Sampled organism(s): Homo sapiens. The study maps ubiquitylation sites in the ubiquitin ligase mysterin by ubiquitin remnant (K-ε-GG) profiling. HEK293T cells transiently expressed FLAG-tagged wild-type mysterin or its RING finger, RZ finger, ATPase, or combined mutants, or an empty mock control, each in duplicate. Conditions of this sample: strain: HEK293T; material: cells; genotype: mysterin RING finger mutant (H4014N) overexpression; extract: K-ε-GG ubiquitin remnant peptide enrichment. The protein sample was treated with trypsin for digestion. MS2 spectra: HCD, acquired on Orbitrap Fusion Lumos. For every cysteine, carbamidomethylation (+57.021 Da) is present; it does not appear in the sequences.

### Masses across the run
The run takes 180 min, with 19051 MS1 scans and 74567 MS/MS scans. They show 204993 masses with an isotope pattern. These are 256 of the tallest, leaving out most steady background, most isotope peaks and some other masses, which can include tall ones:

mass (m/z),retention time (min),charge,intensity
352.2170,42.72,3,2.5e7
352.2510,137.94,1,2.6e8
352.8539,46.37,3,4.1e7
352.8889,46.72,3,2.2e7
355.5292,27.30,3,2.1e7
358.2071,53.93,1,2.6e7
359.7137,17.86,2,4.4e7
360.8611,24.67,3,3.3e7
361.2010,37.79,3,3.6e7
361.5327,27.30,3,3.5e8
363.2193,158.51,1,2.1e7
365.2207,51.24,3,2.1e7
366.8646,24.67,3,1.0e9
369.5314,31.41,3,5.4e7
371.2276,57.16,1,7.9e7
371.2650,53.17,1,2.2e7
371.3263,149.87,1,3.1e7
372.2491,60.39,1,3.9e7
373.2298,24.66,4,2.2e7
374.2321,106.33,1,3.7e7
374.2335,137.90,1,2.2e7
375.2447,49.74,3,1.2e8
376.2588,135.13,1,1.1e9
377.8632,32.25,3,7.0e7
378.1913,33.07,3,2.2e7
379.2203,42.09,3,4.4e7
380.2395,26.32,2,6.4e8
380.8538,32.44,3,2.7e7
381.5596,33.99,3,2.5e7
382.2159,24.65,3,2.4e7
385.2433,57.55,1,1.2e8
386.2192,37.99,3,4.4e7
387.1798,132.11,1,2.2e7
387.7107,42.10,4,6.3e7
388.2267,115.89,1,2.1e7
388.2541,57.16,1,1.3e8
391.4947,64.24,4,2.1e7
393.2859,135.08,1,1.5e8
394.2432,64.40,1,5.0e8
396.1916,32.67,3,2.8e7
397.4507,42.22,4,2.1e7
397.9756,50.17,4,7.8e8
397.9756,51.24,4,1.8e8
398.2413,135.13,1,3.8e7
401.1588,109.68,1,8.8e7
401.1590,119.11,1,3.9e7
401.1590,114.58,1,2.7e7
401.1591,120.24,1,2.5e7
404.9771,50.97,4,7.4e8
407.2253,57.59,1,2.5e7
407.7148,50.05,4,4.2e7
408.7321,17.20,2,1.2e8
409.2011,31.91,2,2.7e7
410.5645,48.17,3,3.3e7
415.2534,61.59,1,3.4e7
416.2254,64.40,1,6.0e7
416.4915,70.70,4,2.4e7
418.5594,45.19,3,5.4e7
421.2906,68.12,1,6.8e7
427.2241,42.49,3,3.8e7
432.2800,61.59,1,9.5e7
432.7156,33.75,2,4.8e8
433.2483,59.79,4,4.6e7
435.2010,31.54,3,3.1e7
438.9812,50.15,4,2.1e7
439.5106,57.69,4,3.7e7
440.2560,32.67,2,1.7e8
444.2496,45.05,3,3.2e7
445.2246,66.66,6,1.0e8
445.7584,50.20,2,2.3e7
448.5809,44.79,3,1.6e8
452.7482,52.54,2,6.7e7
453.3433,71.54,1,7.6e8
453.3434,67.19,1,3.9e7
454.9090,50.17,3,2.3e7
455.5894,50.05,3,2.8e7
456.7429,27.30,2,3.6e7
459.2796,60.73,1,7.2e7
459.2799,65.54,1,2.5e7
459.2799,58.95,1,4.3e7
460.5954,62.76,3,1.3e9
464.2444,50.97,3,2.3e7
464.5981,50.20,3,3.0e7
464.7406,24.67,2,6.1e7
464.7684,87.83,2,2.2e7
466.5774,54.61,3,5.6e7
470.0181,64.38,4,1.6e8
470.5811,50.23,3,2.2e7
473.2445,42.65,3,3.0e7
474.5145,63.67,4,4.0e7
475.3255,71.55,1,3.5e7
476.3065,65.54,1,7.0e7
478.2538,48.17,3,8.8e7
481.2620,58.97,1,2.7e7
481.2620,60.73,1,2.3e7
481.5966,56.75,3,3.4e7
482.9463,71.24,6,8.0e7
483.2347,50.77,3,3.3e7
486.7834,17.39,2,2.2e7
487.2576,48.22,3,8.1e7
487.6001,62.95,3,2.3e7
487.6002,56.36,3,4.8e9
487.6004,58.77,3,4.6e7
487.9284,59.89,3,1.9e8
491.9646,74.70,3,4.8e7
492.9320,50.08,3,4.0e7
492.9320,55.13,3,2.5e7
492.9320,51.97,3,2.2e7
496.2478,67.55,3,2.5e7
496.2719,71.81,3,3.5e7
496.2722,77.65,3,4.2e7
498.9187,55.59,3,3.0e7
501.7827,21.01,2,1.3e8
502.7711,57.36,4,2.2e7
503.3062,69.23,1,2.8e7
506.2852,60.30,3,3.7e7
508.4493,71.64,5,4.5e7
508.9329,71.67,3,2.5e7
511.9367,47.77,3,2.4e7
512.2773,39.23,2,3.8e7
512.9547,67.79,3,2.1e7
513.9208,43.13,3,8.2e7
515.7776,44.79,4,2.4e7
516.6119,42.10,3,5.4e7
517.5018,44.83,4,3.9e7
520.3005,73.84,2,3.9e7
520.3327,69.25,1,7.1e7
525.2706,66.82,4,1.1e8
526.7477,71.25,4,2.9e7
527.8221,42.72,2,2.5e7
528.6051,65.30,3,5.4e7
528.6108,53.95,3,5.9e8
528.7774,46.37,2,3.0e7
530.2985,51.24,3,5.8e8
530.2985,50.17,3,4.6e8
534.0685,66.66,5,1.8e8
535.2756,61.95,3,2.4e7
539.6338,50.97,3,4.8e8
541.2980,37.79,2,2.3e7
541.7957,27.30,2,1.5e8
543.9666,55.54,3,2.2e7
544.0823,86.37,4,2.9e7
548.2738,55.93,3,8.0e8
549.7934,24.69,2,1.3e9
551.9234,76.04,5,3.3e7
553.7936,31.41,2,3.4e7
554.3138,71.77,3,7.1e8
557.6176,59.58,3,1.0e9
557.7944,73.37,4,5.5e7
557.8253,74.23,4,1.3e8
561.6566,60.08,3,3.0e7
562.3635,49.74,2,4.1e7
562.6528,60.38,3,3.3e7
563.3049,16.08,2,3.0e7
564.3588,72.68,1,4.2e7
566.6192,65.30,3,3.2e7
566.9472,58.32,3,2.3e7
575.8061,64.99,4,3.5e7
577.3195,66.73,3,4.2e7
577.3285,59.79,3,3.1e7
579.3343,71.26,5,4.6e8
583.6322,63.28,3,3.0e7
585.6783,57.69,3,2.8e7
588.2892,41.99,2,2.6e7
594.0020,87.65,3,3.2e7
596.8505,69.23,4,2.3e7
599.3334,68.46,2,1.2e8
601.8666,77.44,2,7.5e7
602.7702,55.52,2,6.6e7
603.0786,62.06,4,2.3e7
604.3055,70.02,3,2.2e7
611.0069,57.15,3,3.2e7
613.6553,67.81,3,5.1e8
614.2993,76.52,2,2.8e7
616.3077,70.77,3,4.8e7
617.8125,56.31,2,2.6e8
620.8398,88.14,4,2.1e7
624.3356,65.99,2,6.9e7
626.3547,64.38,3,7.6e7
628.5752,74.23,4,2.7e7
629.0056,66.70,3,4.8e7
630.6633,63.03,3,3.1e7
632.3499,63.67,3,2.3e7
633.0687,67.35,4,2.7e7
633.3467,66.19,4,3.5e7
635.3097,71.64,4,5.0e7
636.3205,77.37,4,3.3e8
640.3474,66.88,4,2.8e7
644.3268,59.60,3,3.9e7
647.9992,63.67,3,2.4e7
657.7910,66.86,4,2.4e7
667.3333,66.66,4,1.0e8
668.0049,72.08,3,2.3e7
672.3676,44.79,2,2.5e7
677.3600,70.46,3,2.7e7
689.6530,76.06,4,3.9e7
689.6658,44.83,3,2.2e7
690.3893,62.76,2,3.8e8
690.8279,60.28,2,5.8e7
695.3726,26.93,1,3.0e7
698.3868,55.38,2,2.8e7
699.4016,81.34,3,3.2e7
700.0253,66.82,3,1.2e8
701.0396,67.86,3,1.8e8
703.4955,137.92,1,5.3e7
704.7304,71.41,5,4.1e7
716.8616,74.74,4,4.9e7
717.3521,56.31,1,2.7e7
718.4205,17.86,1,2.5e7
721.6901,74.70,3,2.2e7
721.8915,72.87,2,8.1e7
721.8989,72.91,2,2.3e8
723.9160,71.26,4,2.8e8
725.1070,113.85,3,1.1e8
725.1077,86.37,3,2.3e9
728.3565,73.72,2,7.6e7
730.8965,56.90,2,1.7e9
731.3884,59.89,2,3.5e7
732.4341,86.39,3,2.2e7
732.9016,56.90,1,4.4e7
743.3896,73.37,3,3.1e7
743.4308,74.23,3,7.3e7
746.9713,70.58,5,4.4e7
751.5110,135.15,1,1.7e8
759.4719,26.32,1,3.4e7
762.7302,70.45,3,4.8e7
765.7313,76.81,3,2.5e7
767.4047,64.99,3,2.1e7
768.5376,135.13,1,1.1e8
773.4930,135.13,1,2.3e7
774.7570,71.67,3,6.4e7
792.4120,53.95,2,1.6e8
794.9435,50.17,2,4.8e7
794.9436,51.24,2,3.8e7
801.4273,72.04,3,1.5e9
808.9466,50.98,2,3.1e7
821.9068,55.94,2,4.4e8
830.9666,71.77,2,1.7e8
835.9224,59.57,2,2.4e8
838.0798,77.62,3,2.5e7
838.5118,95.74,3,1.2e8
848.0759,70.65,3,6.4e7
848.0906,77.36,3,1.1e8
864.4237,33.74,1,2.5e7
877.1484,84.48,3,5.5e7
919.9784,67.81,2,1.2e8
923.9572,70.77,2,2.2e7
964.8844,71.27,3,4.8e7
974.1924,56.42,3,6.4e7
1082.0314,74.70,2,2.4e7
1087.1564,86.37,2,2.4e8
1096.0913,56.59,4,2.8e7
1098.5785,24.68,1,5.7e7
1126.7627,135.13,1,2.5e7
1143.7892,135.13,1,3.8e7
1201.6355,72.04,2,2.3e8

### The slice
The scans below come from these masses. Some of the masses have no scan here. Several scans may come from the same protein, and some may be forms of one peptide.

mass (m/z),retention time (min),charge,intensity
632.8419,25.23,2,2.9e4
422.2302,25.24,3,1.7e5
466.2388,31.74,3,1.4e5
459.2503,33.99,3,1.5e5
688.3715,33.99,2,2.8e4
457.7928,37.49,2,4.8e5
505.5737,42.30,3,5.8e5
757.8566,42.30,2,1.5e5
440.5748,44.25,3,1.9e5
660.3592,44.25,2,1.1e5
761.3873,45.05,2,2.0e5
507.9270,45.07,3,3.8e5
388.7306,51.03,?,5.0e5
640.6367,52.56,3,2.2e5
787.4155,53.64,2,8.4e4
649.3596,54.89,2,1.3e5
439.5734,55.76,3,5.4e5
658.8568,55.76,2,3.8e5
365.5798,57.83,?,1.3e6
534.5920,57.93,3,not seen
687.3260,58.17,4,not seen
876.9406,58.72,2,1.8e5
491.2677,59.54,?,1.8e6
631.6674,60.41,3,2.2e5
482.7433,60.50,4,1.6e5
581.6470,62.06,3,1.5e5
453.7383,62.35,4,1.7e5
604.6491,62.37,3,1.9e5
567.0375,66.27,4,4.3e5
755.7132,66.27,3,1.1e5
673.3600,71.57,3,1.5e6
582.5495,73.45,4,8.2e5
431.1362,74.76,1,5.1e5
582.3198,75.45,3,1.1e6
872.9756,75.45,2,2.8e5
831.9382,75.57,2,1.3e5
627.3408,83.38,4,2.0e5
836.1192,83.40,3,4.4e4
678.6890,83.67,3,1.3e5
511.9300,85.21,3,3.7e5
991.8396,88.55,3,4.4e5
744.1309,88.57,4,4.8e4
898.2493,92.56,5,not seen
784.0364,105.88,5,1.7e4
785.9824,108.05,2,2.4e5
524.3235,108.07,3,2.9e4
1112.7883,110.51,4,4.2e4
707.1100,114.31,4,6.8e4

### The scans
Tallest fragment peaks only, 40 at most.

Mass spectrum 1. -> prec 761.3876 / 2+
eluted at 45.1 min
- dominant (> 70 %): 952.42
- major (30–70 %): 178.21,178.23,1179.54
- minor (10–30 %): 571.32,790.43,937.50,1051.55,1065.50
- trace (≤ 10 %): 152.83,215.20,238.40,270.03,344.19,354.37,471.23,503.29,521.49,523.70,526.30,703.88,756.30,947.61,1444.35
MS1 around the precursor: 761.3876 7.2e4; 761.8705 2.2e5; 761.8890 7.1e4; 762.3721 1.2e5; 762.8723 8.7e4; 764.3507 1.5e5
Possible peptides:
#1 NNK[GG]NFSTVDIQK [90%]
From: DNA mismatch repair protein Msh2 (MSH2, P43246)
Fragment assignments: 1051.55: y9, 790.43: y7, 937.50: y8, 503.29: y4, 471.23: b3

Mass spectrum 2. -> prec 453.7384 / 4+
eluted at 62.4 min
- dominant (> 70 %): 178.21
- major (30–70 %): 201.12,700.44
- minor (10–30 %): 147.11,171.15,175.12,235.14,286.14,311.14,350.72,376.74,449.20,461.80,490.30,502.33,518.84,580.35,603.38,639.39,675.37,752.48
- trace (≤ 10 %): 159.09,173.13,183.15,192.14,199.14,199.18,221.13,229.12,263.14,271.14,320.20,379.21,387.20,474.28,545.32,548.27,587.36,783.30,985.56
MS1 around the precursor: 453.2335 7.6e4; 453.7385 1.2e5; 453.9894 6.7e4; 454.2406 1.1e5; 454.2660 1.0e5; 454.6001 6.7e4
Possible peptides:
#1 EGSMENEIAVLHK[GG]IK [85%]
#2 something unlisted [15%]
From: Calcium/calmodulin-dependent protein kinase type 1 (CAMK1, Q14012)
Fragment assignments: 461.80: y7^2+, 752.48: y5, 376.74: y5^2+, 639.39: y4, 147.11: y1, 502.33: y3, 320.20: y4^2+

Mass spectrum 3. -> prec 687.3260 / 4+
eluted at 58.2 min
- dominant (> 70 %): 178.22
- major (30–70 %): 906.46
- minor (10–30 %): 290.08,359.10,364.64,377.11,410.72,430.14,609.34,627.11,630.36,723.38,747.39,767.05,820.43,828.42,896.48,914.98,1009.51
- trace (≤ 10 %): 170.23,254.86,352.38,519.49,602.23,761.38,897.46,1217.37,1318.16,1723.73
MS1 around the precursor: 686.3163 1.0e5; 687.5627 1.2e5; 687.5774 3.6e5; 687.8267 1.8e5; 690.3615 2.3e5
Possible peptides:
#1 CESAPGCGVWQRPVIDNPNYK[GG]GK [85%]
#2 something unlisted [15%]
From: Calnexin (CANX, P27824)
Fragment assignments: 906.46: y14-17^2+, 430.14: b4-18, 914.98: y14^2+, 820.43: y6, 290.08: b2, 410.72: y6^2+, 359.10: b3-18, 723.38: y5, 377.11: b3, 767.05: y19^3+, 602.23: b6

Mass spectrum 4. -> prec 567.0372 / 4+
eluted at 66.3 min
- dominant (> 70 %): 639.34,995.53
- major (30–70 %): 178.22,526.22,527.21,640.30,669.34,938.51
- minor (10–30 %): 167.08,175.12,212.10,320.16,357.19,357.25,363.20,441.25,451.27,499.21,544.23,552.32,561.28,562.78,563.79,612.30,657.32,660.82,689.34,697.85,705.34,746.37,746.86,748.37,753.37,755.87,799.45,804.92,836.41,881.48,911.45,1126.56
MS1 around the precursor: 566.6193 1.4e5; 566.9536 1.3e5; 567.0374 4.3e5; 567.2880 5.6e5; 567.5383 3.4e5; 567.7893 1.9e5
Possible peptides:
#1 QMFHIITGPNMGGK[GG]STYIR [99%]
From: DNA mismatch repair protein Msh2 (MSH2, P43246)
Fragment assignments: 639.34: y5, 995.53: y8, 527.21: b4-17, 669.34: y11^2+, 938.51: y7, 526.22: b4-18, 640.30: b5-17, 552.32: y4, 1126.56: y9, 753.37: b6-17, 451.27: y3, 212.10: int(PN), 612.30: y10-17^2+, 748.37: y13^2+, 881.48: y6, 660.82: y11-17^2+, 911.45: b8-17, 175.12: y1, 697.85: y12^2+, 561.28: b10-18^2+, 657.32: b5, 544.23: b4, 804.92: y14^2+, 441.25: y6^2+, 563.79: y9^2+, 320.16: b5-18^2+, 357.19: int(GGK[GG]), 689.34: y12-17^2+, 562.78: prec-17^4+

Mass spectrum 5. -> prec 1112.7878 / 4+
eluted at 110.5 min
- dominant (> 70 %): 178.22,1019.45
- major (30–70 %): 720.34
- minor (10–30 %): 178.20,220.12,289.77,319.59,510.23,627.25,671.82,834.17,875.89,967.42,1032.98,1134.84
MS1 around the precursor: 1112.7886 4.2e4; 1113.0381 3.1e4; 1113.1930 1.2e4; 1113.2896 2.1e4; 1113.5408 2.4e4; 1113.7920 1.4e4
Possible peptides:
#1 LGLCEFPDNDQFSNLEALLIQIGPK[GG]ECVLPGGETAGDMGK selected as M+1 [60%]
#2 something unlisted [40%]
From: DNA mismatch repair protein Msh2 (MSH2, P43246), if the peptide is right
Fragment assignments: 1019.45: y11, 720.34: b6, 510.23: y11^2+

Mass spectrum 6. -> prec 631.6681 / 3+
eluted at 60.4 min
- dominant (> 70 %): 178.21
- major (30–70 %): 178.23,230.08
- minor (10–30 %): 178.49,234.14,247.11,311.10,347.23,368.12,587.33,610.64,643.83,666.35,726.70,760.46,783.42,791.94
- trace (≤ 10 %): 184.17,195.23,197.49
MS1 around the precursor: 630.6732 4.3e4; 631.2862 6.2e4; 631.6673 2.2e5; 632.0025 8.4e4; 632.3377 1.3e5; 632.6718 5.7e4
Possible peptides:
#1 YM[Oxidation]GPAGAK[GG]NLQSVVLSK [90%]
From: DNA mismatch repair protein Msh2 (MSH2, P43246)
Fragment assignments: 791.94: y15^2+, 347.23: y3, 760.46: y7, 783.42: y15-17^2+, 247.11: b2-64, 234.14: y2, 311.10: b2, 368.12: b3

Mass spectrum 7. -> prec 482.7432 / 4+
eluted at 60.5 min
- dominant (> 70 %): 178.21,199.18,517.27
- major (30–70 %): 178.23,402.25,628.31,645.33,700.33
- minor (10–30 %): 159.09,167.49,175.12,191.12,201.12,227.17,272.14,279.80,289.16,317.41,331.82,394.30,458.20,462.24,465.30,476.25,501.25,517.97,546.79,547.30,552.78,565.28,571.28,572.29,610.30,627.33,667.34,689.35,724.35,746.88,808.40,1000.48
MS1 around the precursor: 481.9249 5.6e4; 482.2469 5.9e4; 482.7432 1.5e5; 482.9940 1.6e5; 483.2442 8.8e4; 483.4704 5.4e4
Possible peptides:
#1 KADFSTK[GG]DIYQDLNR [70%]
#2 K[GG]ADFSTKDIYQDLNR [30%]
The site of the modification is ambiguous.
From: DNA mismatch repair protein Msh2 (MSH2, P43246)
Fragment assignments for the leading candidate: 517.27: y4, 402.25: y3, 628.31: y5-17, 645.33: y5, 289.16: y2, 175.12: y1, 462.24: b4, 808.40: y6, 272.14: y2-17, 627.33: y5-18

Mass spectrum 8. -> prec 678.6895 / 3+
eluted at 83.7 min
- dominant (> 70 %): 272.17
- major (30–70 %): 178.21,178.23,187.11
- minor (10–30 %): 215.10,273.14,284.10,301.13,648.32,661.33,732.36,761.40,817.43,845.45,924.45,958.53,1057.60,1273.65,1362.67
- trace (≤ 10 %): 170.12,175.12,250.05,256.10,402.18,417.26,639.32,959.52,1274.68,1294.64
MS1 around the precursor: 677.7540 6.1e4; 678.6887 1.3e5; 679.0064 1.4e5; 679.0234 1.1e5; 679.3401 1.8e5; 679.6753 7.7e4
Possible peptides:
#1 DVLGTGAFSEVILAEDK[GG]R [90%]
From: Calcium/calmodulin-dependent protein kinase type 1 (CAMK1, Q14012)
Fragment assignments: 187.11: a2, 845.45: y6, 732.36: y5, 958.53: y7, 215.10: b2, 661.33: y4, 1057.60: y8, 175.12: y1, 417.26: y2

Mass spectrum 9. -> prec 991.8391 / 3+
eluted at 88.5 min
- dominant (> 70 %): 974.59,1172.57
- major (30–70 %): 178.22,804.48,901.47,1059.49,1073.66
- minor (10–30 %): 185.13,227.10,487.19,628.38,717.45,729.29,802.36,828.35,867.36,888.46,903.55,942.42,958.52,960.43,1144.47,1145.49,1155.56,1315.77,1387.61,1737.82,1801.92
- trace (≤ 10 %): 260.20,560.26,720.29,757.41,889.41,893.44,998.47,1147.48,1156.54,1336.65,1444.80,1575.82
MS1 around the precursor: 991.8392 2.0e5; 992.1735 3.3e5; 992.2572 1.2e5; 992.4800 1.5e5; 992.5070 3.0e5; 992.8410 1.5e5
Possible peptides:
#1 K[GG]GEQMNSAVLPEMENQVAVSSLSAVIK [99%]
From: DNA mismatch repair protein Msh2 (MSH2, P43246)
Fragment assignments: 974.59: y10, 1172.57: b10, 1059.49: b9, 1073.66: y11, 804.48: y8, 901.47: y17^2+, 903.55: y9, 729.29: int(PEMENQ), 960.43: b8, 227.10: int(PE), 1801.92: y17, 717.45: y7, 1315.77: y13, 942.42: b8-18, 487.19: int(PEME), 1155.56: b10-17, 802.36: b6, 1444.80: y14, 260.20: y2, 1575.82: y15

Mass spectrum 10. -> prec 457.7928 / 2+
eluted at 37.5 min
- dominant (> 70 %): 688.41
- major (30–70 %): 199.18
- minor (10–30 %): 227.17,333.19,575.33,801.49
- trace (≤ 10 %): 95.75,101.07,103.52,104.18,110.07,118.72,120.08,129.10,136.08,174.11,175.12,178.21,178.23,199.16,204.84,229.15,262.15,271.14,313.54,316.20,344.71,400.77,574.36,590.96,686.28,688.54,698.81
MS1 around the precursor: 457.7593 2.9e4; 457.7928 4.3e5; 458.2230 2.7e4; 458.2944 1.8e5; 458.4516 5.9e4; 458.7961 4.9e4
Possible peptides:
#1 IILK[GG]ASR [99%]
From: DNA mismatch repair protein Msh2 (MSH2, P43246)
Fragment assignments: 688.41: y5, 199.18: a2, 575.33: y4, 227.17: b2, 801.49: y6, 333.19: y3, 344.71: y5^2+, 175.12: y1, 262.15: y2

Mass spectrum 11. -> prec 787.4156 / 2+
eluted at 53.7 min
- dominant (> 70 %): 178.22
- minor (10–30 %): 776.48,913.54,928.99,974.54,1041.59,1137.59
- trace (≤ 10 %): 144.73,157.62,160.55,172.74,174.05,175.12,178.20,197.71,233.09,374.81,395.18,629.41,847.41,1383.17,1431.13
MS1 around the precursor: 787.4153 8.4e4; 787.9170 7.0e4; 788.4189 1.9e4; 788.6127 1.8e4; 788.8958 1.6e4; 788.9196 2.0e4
Possible peptides:
#1 FGNDVQHFK[GG]VLR [90%]
From: Growth factor receptor-bound protein 2 (GRB2, P62993)
Fragment assignments: 913.54: y6, 1041.59: y7, 776.48: y5, 629.41: y4, 175.12: y1

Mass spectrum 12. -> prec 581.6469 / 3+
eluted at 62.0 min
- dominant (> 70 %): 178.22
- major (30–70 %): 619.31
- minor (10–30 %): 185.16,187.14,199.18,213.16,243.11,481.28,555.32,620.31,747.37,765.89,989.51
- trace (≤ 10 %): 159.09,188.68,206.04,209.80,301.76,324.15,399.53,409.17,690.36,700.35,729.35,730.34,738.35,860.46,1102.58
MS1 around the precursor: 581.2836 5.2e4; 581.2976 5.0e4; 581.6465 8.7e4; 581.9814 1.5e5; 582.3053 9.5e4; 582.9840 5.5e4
Possible peptides:
#1 LVNQWIK[GG]QPLM[Oxidation]DK [99%]
From: DNA mismatch repair protein Msh2 (MSH2, P43246)
Fragment assignments: 619.31: y5, 185.16: a2, 989.51: y7, 747.37: y6, 765.89: y11^2+, 243.11: int(NQ), 213.16: b2, 730.34: y6-17, 409.17: y3, 1102.58: y8, 700.35: y10-17^2+, 159.09: imm. W, 729.35: y6-18

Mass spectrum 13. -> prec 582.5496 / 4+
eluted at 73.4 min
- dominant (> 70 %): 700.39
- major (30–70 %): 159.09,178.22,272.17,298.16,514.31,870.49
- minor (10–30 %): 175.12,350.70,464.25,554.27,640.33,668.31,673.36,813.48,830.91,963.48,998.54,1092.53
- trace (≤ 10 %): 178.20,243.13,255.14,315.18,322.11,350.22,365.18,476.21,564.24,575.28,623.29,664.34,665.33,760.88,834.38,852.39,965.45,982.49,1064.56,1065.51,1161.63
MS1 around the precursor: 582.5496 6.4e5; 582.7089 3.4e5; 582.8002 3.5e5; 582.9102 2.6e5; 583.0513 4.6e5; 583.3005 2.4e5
Possible peptides:
#1 WKPPMIDNPSYQGIWK[GG]PR [99%]
From: Calnexin (CANX, P27824)
Fragment assignments: 700.39: y4, 870.49: y6, 272.17: y2, 298.16: b2-17, 159.09: imm. W, 514.31: y3, 350.70: y4^2+, 998.54: y7, 673.36: y10^2+, 813.48: y5, 640.33: b5, 554.27: int(PPMID), 668.31: int(PPMIDN), 175.12: y1, 982.49: b8, 664.34: y10-18^2+, 965.45: b8-17, 1161.63: y8, 575.28: b10-17^2+, 255.14: b4^2+, 315.18: b2

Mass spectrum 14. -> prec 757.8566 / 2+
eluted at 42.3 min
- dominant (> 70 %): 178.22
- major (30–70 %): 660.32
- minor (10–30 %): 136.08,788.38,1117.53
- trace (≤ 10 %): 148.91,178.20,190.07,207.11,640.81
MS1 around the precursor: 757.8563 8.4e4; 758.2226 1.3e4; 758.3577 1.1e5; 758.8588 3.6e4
Possible peptides:
#1 YAYSK[GG]QPEVCR [90%]
From: Protein adenylyltransferase SelO, mitochondrial (SELENOO, Q9BVL4)
Fragment assignments: 660.32: y5, 1117.53: y8, 788.38: y6, 136.08: imm. Y, 207.11: a2, 640.81: y9^2+

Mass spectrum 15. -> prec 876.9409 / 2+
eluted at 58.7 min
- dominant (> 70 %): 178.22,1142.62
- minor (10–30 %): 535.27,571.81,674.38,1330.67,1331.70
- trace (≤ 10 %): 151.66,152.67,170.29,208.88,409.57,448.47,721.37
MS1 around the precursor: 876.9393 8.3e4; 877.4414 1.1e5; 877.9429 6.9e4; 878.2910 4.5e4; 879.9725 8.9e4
Possible peptides:
#1 FFQGMPEK[GG]PTTTVR [60%]
#2 something unlisted [40%]
From: DNA mismatch repair protein Msh2 (MSH2, P43246), if the peptide is right
Fragment assignments: 1142.62: y9, 1330.67: y11, 674.38: y6, 571.81: y9^2+, 721.37: y12-17^2+

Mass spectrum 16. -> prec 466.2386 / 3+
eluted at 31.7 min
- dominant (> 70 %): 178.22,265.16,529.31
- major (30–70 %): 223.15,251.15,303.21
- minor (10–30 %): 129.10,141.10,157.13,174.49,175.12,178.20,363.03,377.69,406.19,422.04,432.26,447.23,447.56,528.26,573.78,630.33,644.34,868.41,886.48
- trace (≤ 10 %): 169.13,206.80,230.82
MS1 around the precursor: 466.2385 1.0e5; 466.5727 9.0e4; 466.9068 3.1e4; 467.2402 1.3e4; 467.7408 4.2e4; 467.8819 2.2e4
Possible peptides:
#1 HLMEK[GG]DPEKR [99%]
From: Calcium/calmodulin-dependent protein kinase type 1 (CAMK1, Q14012)
Fragment assignments: 529.31: y4, 265.16: y4^2+, 223.15: a2, 303.21: y2, 251.15: b2, 175.12: y1, 868.41: b6, 644.34: y5, 432.26: y3, 573.78: y8^2+, 630.33: y9^2+, 886.48: y6

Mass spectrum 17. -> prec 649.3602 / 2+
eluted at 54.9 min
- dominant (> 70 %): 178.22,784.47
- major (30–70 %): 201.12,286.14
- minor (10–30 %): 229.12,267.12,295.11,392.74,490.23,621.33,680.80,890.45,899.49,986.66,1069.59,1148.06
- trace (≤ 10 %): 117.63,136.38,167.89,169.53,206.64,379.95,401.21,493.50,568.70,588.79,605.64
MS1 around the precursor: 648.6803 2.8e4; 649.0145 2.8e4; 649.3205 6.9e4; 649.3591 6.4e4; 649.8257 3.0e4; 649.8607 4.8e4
Possible peptides:
#1 DLGLDPGK[GG]QIK [65%]
#2 DLGLDPGKQIK[GG] [25%]
The site of the modification is ambiguous.
From: DNA mismatch repair protein Msh2 (MSH2, P43246)
Fragment assignments for the leading candidate: 784.47: y6, 201.12: a2, 286.14: b3, 899.49: y7, 1069.59: y9, 229.12: b2, 392.74: y6^2+

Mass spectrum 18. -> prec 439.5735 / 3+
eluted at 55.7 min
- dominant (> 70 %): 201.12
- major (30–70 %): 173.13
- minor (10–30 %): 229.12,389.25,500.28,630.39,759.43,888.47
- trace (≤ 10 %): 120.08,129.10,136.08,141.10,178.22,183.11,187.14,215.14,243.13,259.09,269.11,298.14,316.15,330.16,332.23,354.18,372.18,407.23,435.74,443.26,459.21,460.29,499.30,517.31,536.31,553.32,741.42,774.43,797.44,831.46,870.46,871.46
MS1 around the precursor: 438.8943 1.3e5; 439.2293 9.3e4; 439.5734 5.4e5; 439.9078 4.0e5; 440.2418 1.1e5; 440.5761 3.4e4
Possible peptides:
#1 DLSLEEIQK[GG]K [98%]
From: Stathmin (STMN1, P16949) (or a close relative)
Fragment assignments: 201.12: a2, 888.47: y6, 389.25: y2, 500.28: y3-17, 229.12: b2, 630.39: y4, 759.43: y5, 517.31: y3, 499.30: y3-18, 215.14: int(LE-28), 243.13: int(LE), 871.46: y6-18 isotope, 870.46: y6-18, 330.16: int(SLE), 259.09: int(EE), 129.10: y1-18, 298.14: b3-18, 741.42: y5-18, 316.15: b3, 435.74: y6-18^2+, 459.21: int(SLEE), 372.18: int(LEE)

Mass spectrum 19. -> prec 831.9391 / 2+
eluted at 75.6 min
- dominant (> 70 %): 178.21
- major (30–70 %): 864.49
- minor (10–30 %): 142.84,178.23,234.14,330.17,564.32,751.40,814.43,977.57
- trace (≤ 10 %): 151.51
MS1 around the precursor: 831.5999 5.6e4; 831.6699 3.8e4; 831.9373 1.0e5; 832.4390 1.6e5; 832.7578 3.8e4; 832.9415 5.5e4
Possible peptides:
#1 EQGEK[GG]IIQEFLSK [90%]
From: DNA mismatch repair protein Msh2 (MSH2, P43246)
Fragment assignments: 864.49: y7, 977.57: y8, 751.40: y6, 234.14: y2

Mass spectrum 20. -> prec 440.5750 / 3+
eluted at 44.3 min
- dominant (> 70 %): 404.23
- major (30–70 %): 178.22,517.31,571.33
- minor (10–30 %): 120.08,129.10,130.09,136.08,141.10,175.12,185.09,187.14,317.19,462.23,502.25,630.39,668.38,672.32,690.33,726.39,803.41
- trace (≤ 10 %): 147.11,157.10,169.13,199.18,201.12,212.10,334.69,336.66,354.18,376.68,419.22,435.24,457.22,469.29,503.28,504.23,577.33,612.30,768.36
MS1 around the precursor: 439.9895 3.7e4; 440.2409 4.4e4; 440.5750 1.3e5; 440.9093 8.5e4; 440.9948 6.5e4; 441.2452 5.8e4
Possible peptides:
#1 K[GG]MQSTLISAAR [99%]
From: DNA mismatch repair protein Msh2 (MSH2, P43246)
Fragment assignments: 404.23: y4, 517.31: y5, 175.12: y1, 803.41: b6, 317.19: y3, 630.39: y6, 690.33: b5, 672.32: b5-18, 502.25: b3, 336.66: b5-18^2+, 201.12: int(IS)

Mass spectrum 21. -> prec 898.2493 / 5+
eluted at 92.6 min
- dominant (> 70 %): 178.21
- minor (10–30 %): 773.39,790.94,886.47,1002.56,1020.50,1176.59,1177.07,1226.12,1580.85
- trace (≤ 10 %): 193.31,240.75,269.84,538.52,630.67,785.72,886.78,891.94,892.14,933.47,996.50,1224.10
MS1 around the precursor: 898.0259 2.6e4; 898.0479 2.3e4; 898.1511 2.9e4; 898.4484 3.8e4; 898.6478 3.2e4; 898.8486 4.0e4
Possible peptides:
#1 LGLHQQGSEPSYLDRTEQLQAVLCSTMEK[GG]SVLGGQDQLR selected as M+1 [60%]
#2 something unlisted [40%]
From: WD repeat-containing protein 18 (WDR18, Q9BV38), if the peptide is right
Fragment assignments: 773.39: y7, 1226.12: b22^2+, 886.47: y8, 1176.59: b21^2+, 1020.50: b18^2+, 1224.10: y21^2+, 891.94: b16^2+

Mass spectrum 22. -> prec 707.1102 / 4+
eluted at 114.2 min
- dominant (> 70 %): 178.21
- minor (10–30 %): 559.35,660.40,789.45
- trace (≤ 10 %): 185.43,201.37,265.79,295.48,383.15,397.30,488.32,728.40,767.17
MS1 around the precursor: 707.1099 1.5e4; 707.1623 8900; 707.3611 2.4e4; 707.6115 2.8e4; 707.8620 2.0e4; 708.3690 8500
Possible peptides:
#1 VGAGDSQLK[GG]GVSTFMAEMLETASILR [60%]
#2 something unlisted [40%]
From: DNA mismatch repair protein Msh2 (MSH2, P43246), if the peptide is right
Fragment assignments: 789.45: y7, 559.35: y5, 660.40: y6, 488.32: y4

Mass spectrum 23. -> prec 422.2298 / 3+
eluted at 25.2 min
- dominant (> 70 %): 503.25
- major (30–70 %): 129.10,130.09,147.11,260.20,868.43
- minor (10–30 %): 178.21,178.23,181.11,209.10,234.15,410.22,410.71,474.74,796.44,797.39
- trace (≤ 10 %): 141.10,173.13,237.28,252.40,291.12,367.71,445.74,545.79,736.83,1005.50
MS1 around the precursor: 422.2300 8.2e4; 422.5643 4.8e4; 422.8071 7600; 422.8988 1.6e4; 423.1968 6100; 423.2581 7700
Possible peptides:
#1 HAK[GG]RPDADLK [99%]
From: Calnexin (CANX, P27824)
Fragment assignments: 503.25: b8^2+, 129.10: y1-18, 260.20: y2, 147.11: y1, 130.09: y1-17, 410.22: b6^2+, 209.10: b2, 181.11: a2, 796.44: y7-18, 445.74: b7^2+, 1005.50: b8

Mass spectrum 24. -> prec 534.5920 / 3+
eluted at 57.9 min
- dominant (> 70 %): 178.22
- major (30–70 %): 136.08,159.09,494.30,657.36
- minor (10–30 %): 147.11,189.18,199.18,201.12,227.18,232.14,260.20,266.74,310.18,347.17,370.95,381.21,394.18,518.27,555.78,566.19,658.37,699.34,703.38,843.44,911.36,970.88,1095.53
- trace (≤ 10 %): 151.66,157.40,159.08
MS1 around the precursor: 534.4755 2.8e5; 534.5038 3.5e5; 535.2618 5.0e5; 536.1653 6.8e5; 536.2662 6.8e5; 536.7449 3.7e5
Possible peptides:
#1 ASK[GG]ENDWYLAYK [99%]
From: DNA mismatch repair protein Msh2 (MSH2, P43246)
Fragment assignments: 657.36: y5, 159.09: imm. W, 136.08: imm. Y, 494.30: y4, 381.21: y3, 310.18: y2, 843.44: y6, 147.11: y1, 159.08: b2

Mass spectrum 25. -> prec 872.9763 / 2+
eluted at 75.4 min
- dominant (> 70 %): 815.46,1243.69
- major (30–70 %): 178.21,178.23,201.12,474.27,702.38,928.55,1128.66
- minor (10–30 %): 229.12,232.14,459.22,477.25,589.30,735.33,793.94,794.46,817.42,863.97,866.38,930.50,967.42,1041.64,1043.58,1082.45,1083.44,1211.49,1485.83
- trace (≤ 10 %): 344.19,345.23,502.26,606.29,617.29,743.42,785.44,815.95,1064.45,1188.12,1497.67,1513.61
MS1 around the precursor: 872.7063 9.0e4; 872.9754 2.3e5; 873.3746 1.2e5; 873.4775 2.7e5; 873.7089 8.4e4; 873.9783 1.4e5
Possible peptides:
#1 SATK[GG]DSLIIIDELGR [99%]
From: DNA mismatch repair protein Msh2 (MSH2, P43246)
Fragment assignments: 1243.69: y11, 815.46: y7, 928.55: y8, 201.12: int(SL), 702.38: y6, 1128.66: y10, 474.27: y4, 589.30: y5, 229.12: int(ID), 1041.64: y9, 793.94: y13^2+, 930.50: b8, 817.42: b7, 863.97: prec-18^2+, 1043.58: b9, 459.22: int(TK[GG]D), 232.14: y2, 1485.83: y12, 743.42: y12^2+, 345.23: y3, 617.29: b5, 502.26: b4, 785.44: y13-17^2+, 344.19: int(TK[GG])

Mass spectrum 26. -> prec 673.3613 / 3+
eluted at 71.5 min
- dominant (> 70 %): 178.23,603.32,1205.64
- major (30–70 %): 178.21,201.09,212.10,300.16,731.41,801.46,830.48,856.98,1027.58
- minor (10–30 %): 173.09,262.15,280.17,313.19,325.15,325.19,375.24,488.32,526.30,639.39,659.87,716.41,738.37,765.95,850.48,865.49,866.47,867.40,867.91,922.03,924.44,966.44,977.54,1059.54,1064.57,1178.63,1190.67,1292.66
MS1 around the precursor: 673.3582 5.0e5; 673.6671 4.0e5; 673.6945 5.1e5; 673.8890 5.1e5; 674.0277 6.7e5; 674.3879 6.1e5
Possible peptides:
#1 AEVIAK[GG]NNSFVNEIISR [99%]
From: DNA mismatch repair protein Msh2 (MSH2, P43246)
Fragment assignments: 201.09: b2, 731.41: y6, 830.48: y7, 300.16: b3, 977.54: y8, 173.09: a2, 1292.66: y11, 1064.57: y9, 262.15: y2, 375.24: y3, 488.32: y4, 1178.63: y10

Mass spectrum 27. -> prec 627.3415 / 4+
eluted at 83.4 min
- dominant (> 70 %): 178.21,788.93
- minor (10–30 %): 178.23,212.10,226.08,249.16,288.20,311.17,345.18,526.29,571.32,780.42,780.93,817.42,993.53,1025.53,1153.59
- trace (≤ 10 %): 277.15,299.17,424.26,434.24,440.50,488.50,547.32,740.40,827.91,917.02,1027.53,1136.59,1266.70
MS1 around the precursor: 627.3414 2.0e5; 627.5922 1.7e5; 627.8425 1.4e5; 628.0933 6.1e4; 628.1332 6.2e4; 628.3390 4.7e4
Possible peptides:
#1 LYQGINQLPNVIQALEK[GG]HEGK [90%]
From: DNA mismatch repair protein Msh2 (MSH2, P43246)
Fragment assignments: 788.93: y13^2+, 311.17: int(PNV), 817.42: b7, 526.29: y13^3+, 1025.53: y8, 212.10: int(PN), 780.42: y13-17^2+, 1153.59: y9, 249.16: a2, 424.26: int(LPNV), 740.40: y12^2+, 277.15: b2, 299.17: int(QGI)

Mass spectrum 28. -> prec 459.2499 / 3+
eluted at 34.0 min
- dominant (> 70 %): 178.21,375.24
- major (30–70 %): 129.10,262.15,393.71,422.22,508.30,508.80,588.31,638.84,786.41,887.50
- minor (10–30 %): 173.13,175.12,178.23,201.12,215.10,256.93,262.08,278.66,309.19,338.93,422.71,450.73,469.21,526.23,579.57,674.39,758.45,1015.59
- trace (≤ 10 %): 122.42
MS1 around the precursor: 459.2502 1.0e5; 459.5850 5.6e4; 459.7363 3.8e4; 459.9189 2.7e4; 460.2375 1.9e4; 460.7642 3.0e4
Possible peptides:
#1 VTCKEEK[GG]VLR [99%]
From: DNA mismatch repair protein Msh2 (MSH2, P43246)
Fragment assignments: 638.84: y9^2+, 588.31: y8^2+, 887.50: y6, 508.30: y7^2+, 173.13: a2, 175.12: y1, 1015.59: y7, 201.12: b2, 758.45: y5

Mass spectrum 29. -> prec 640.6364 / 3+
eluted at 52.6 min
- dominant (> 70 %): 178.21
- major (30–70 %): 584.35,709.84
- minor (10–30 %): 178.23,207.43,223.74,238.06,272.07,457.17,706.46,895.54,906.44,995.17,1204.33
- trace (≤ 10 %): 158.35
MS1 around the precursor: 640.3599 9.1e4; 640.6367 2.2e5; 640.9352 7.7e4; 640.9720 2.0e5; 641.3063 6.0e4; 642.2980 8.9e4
Possible peptides:
#1 ECVLPGGETAGDM[Oxidation]GK[GG]LR [60%]
#2 something unlisted [40%]
From: DNA mismatch repair protein Msh2 (MSH2, P43246), if the peptide is right
Fragment assignments: 709.84: y13^2+, 906.44: y7, 272.07: b2-18

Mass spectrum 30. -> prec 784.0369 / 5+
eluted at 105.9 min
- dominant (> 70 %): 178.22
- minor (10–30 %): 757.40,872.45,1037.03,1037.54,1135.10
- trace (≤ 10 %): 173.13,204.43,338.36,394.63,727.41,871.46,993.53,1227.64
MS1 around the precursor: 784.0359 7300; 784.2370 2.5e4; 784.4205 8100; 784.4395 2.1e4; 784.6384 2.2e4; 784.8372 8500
Possible peptides:
#1 TVALK[GG]GPVTNAAILLAPVSMLSSDFRPSLPLPHFNK [60%]
#2 something unlisted [40%]
From: WD repeat-containing protein 18 (WDR18, Q9BV38), if the peptide is right
Fragment assignments: 1037.54: y18^2+ isotope, 1135.10: y20^2+, 1037.03: y18^2+, 871.46: y15^2+, 993.53: y17^2+, 173.13: a2

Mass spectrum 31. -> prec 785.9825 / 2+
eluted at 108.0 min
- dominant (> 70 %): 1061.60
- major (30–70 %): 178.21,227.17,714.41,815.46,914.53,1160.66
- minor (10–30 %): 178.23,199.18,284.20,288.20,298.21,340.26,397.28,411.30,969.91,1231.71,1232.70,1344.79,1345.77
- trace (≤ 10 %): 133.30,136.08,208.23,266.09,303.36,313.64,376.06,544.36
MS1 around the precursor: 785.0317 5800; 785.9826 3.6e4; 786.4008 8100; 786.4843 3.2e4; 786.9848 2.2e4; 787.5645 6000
Possible peptides:
#1 LLLAVFVTPLTDLR [99%]
From: DNA mismatch repair protein Msh2 (MSH2, P43246)
Fragment assignments: 1061.60: y9, 914.53: y8, 1160.66: y10, 227.17: b2, 815.46: y7, 714.41: y6, 411.30: b4, 1231.71: y11, 199.18: a2, 397.28: int(LLAV), 340.26: b3, 288.20: y2, 284.20: int(LAV), 1344.79: y12, 298.21: int(LLA)

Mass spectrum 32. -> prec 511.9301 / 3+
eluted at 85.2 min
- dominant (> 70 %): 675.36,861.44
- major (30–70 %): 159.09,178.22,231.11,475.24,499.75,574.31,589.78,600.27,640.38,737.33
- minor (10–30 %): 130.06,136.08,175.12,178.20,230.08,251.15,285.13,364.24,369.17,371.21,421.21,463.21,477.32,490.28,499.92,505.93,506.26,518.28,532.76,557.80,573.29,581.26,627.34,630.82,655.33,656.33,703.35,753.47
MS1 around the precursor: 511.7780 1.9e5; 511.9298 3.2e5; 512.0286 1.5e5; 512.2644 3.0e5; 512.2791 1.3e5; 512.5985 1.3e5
Possible peptides:
#1 QFLFHWTVNWR [99%]
From: Dol-P-Man:Man(5)GlcNAc(2)-PP-Dol alpha-1,3-mannosyltransferase (ALG3, Q92685)
Fragment assignments: 861.44: y6, 675.36: y5, 475.24: y3, 159.09: imm. W, 499.75: y7^2+, 574.31: y4, 518.28: b4-18, 655.33: b5-18, 285.13: int(FH), 506.26: prec-17^3+, 573.29: y8^2+, 175.12: y1, 371.21: b3-18, 421.21: b6-18^2+, 656.33: b5-17, 505.93: prec-18^3+, 703.35: y10^2+
Another precursor seems to contribute: LHLIYLINDVLHHCQR/4 at m/z 511.78, with 251.15: b2, 364.24: b3, 463.21: y3, 477.32: b4, 600.27: y4, 640.38: b5, 737.33: y5, 753.47: b6

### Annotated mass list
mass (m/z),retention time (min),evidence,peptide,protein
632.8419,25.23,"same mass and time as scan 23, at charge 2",HAK[GG]RPDADLK,CANX
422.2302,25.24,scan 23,HAK[GG]RPDADLK,CANX
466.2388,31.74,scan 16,HLMEK[GG]DPEKR,CAMK1
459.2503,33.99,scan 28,VTCKEEK[GG]VLR,MSH2
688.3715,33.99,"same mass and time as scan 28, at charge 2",VTCKEEK[GG]VLR,MSH2
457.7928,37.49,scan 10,IILK[GG]ASR,MSH2
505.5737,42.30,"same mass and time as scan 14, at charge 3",YAYSK[GG]QPEVCR,SELENOO
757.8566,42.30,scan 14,YAYSK[GG]QPEVCR,SELENOO
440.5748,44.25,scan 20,K[GG]MQSTLISAAR,MSH2
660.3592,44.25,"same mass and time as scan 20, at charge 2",K[GG]MQSTLISAAR,MSH2
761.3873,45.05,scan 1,NNK[GG]NFSTVDIQK,MSH2
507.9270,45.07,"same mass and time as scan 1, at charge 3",NNK[GG]NFSTVDIQK,MSH2
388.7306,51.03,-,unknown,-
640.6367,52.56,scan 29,ECVLPGGETAGDM[Oxidation]GK[GG]LR (uncertain),"MSH2, if the peptide is right"
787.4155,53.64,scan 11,FGNDVQHFK[GG]VLR,GRB2
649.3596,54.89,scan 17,DLGLDPGK[GG]QIK (site uncertain),MSH2
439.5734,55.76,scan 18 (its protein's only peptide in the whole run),DLSLEEIQK[GG]K,STMN1 (or a close relative) (rests on one peptide)
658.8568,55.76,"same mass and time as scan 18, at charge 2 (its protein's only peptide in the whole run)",DLSLEEIQK[GG]K,STMN1 (or a close relative) (rests on one peptide)
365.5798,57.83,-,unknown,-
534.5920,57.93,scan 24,ASK[GG]ENDWYLAYK,MSH2
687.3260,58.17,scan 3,CESAPGCGVWQRPVIDNPNYK[GG]GK,CANX
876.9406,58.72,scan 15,FFQGMPEK[GG]PTTTVR (uncertain),"MSH2, if the peptide is right"
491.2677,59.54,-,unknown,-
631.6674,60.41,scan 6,YM[Oxidation]GPAGAK[GG]NLQSVVLSK,MSH2
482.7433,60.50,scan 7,KADFSTK[GG]DIYQDLNR (site uncertain),MSH2
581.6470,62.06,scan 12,LVNQWIK[GG]QPLM[Oxidation]DK,MSH2
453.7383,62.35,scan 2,EGSMENEIAVLHK[GG]IK,CAMK1
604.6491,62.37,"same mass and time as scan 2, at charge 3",EGSMENEIAVLHK[GG]IK,CAMK1
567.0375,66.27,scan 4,QMFHIITGPNMGGK[GG]STYIR,MSH2
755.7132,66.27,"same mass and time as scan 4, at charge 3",QMFHIITGPNMGGK[GG]STYIR,MSH2
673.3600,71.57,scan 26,AEVIAK[GG]NNSFVNEIISR,MSH2
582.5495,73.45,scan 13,WKPPMIDNPSYQGIWK[GG]PR,CANX
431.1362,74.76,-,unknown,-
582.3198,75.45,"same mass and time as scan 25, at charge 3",SATK[GG]DSLIIIDELGR,MSH2
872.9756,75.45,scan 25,SATK[GG]DSLIIIDELGR,MSH2
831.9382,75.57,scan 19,EQGEK[GG]IIQEFLSK,MSH2
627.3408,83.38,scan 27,LYQGINQLPNVIQALEK[GG]HEGK,MSH2
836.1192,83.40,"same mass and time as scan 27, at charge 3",LYQGINQLPNVIQALEK[GG]HEGK,MSH2
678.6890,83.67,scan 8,DVLGTGAFSEVILAEDK[GG]R,CAMK1
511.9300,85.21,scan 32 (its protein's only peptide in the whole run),QFLFHWTVNWR,ALG3 (rests on one peptide)
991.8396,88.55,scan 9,K[GG]GEQMNSAVLPEMENQVAVSSLSAVIK,MSH2
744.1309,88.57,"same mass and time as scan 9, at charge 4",K[GG]GEQMNSAVLPEMENQVAVSSLSAVIK,MSH2
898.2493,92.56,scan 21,LGLHQQGSEPSYLDRTEQLQAVLCSTMEK[GG]SVLGGQDQLR selected as M+1 (uncertain),"WDR18, if the peptide is right"
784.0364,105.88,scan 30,TVALK[GG]GPVTNAAILLAPVSMLSSDFRPSLPLPHFNK (uncertain),"WDR18, if the peptide is right"
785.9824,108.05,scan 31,LLLAVFVTPLTDLR,MSH2
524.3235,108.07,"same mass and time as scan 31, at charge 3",LLLAVFVTPLTDLR,MSH2
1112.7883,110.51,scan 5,LGLCEFPDNDQFSNLEALLIQIGPK[GG]ECVLPGGETAGDMGK selected as M+1 (uncertain),"MSH2, if the peptide is right"
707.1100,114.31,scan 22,VGAGDSQLK[GG]GVSTFMAEMLETASILR (uncertain),"MSH2, if the peptide is right"

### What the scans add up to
- Scans 1, 4, 6, 7, 9, 10, 12, 17, 19, 20, 24, 25, 26, 27, 28 and 31: 16 peptides of DNA mismatch repair protein Msh2 (MSH2, P43246). These scans cover residues 66-82, 111-122, 229-243, 249-275, 341-353, 407-427, 431-444, 491-512, 525-546, 632-638, 662-680, 738-752, 878-890 and 913-929 of its 934 residues. Scans 5, 15, 22 and 29 may belong here too.
- Scans 2, 8 and 16: 3 peptides of Calcium/calmodulin-dependent protein kinase type 1 (CAMK1, Q14012). These scans cover residues 24-41, 60-74 and 255-264 of its 370 residues.
- Scans 3, 13 and 23: 3 peptides of Calnexin (CANX, P27824). These scans cover residues 218-227 and 360-400 of its 592 residues.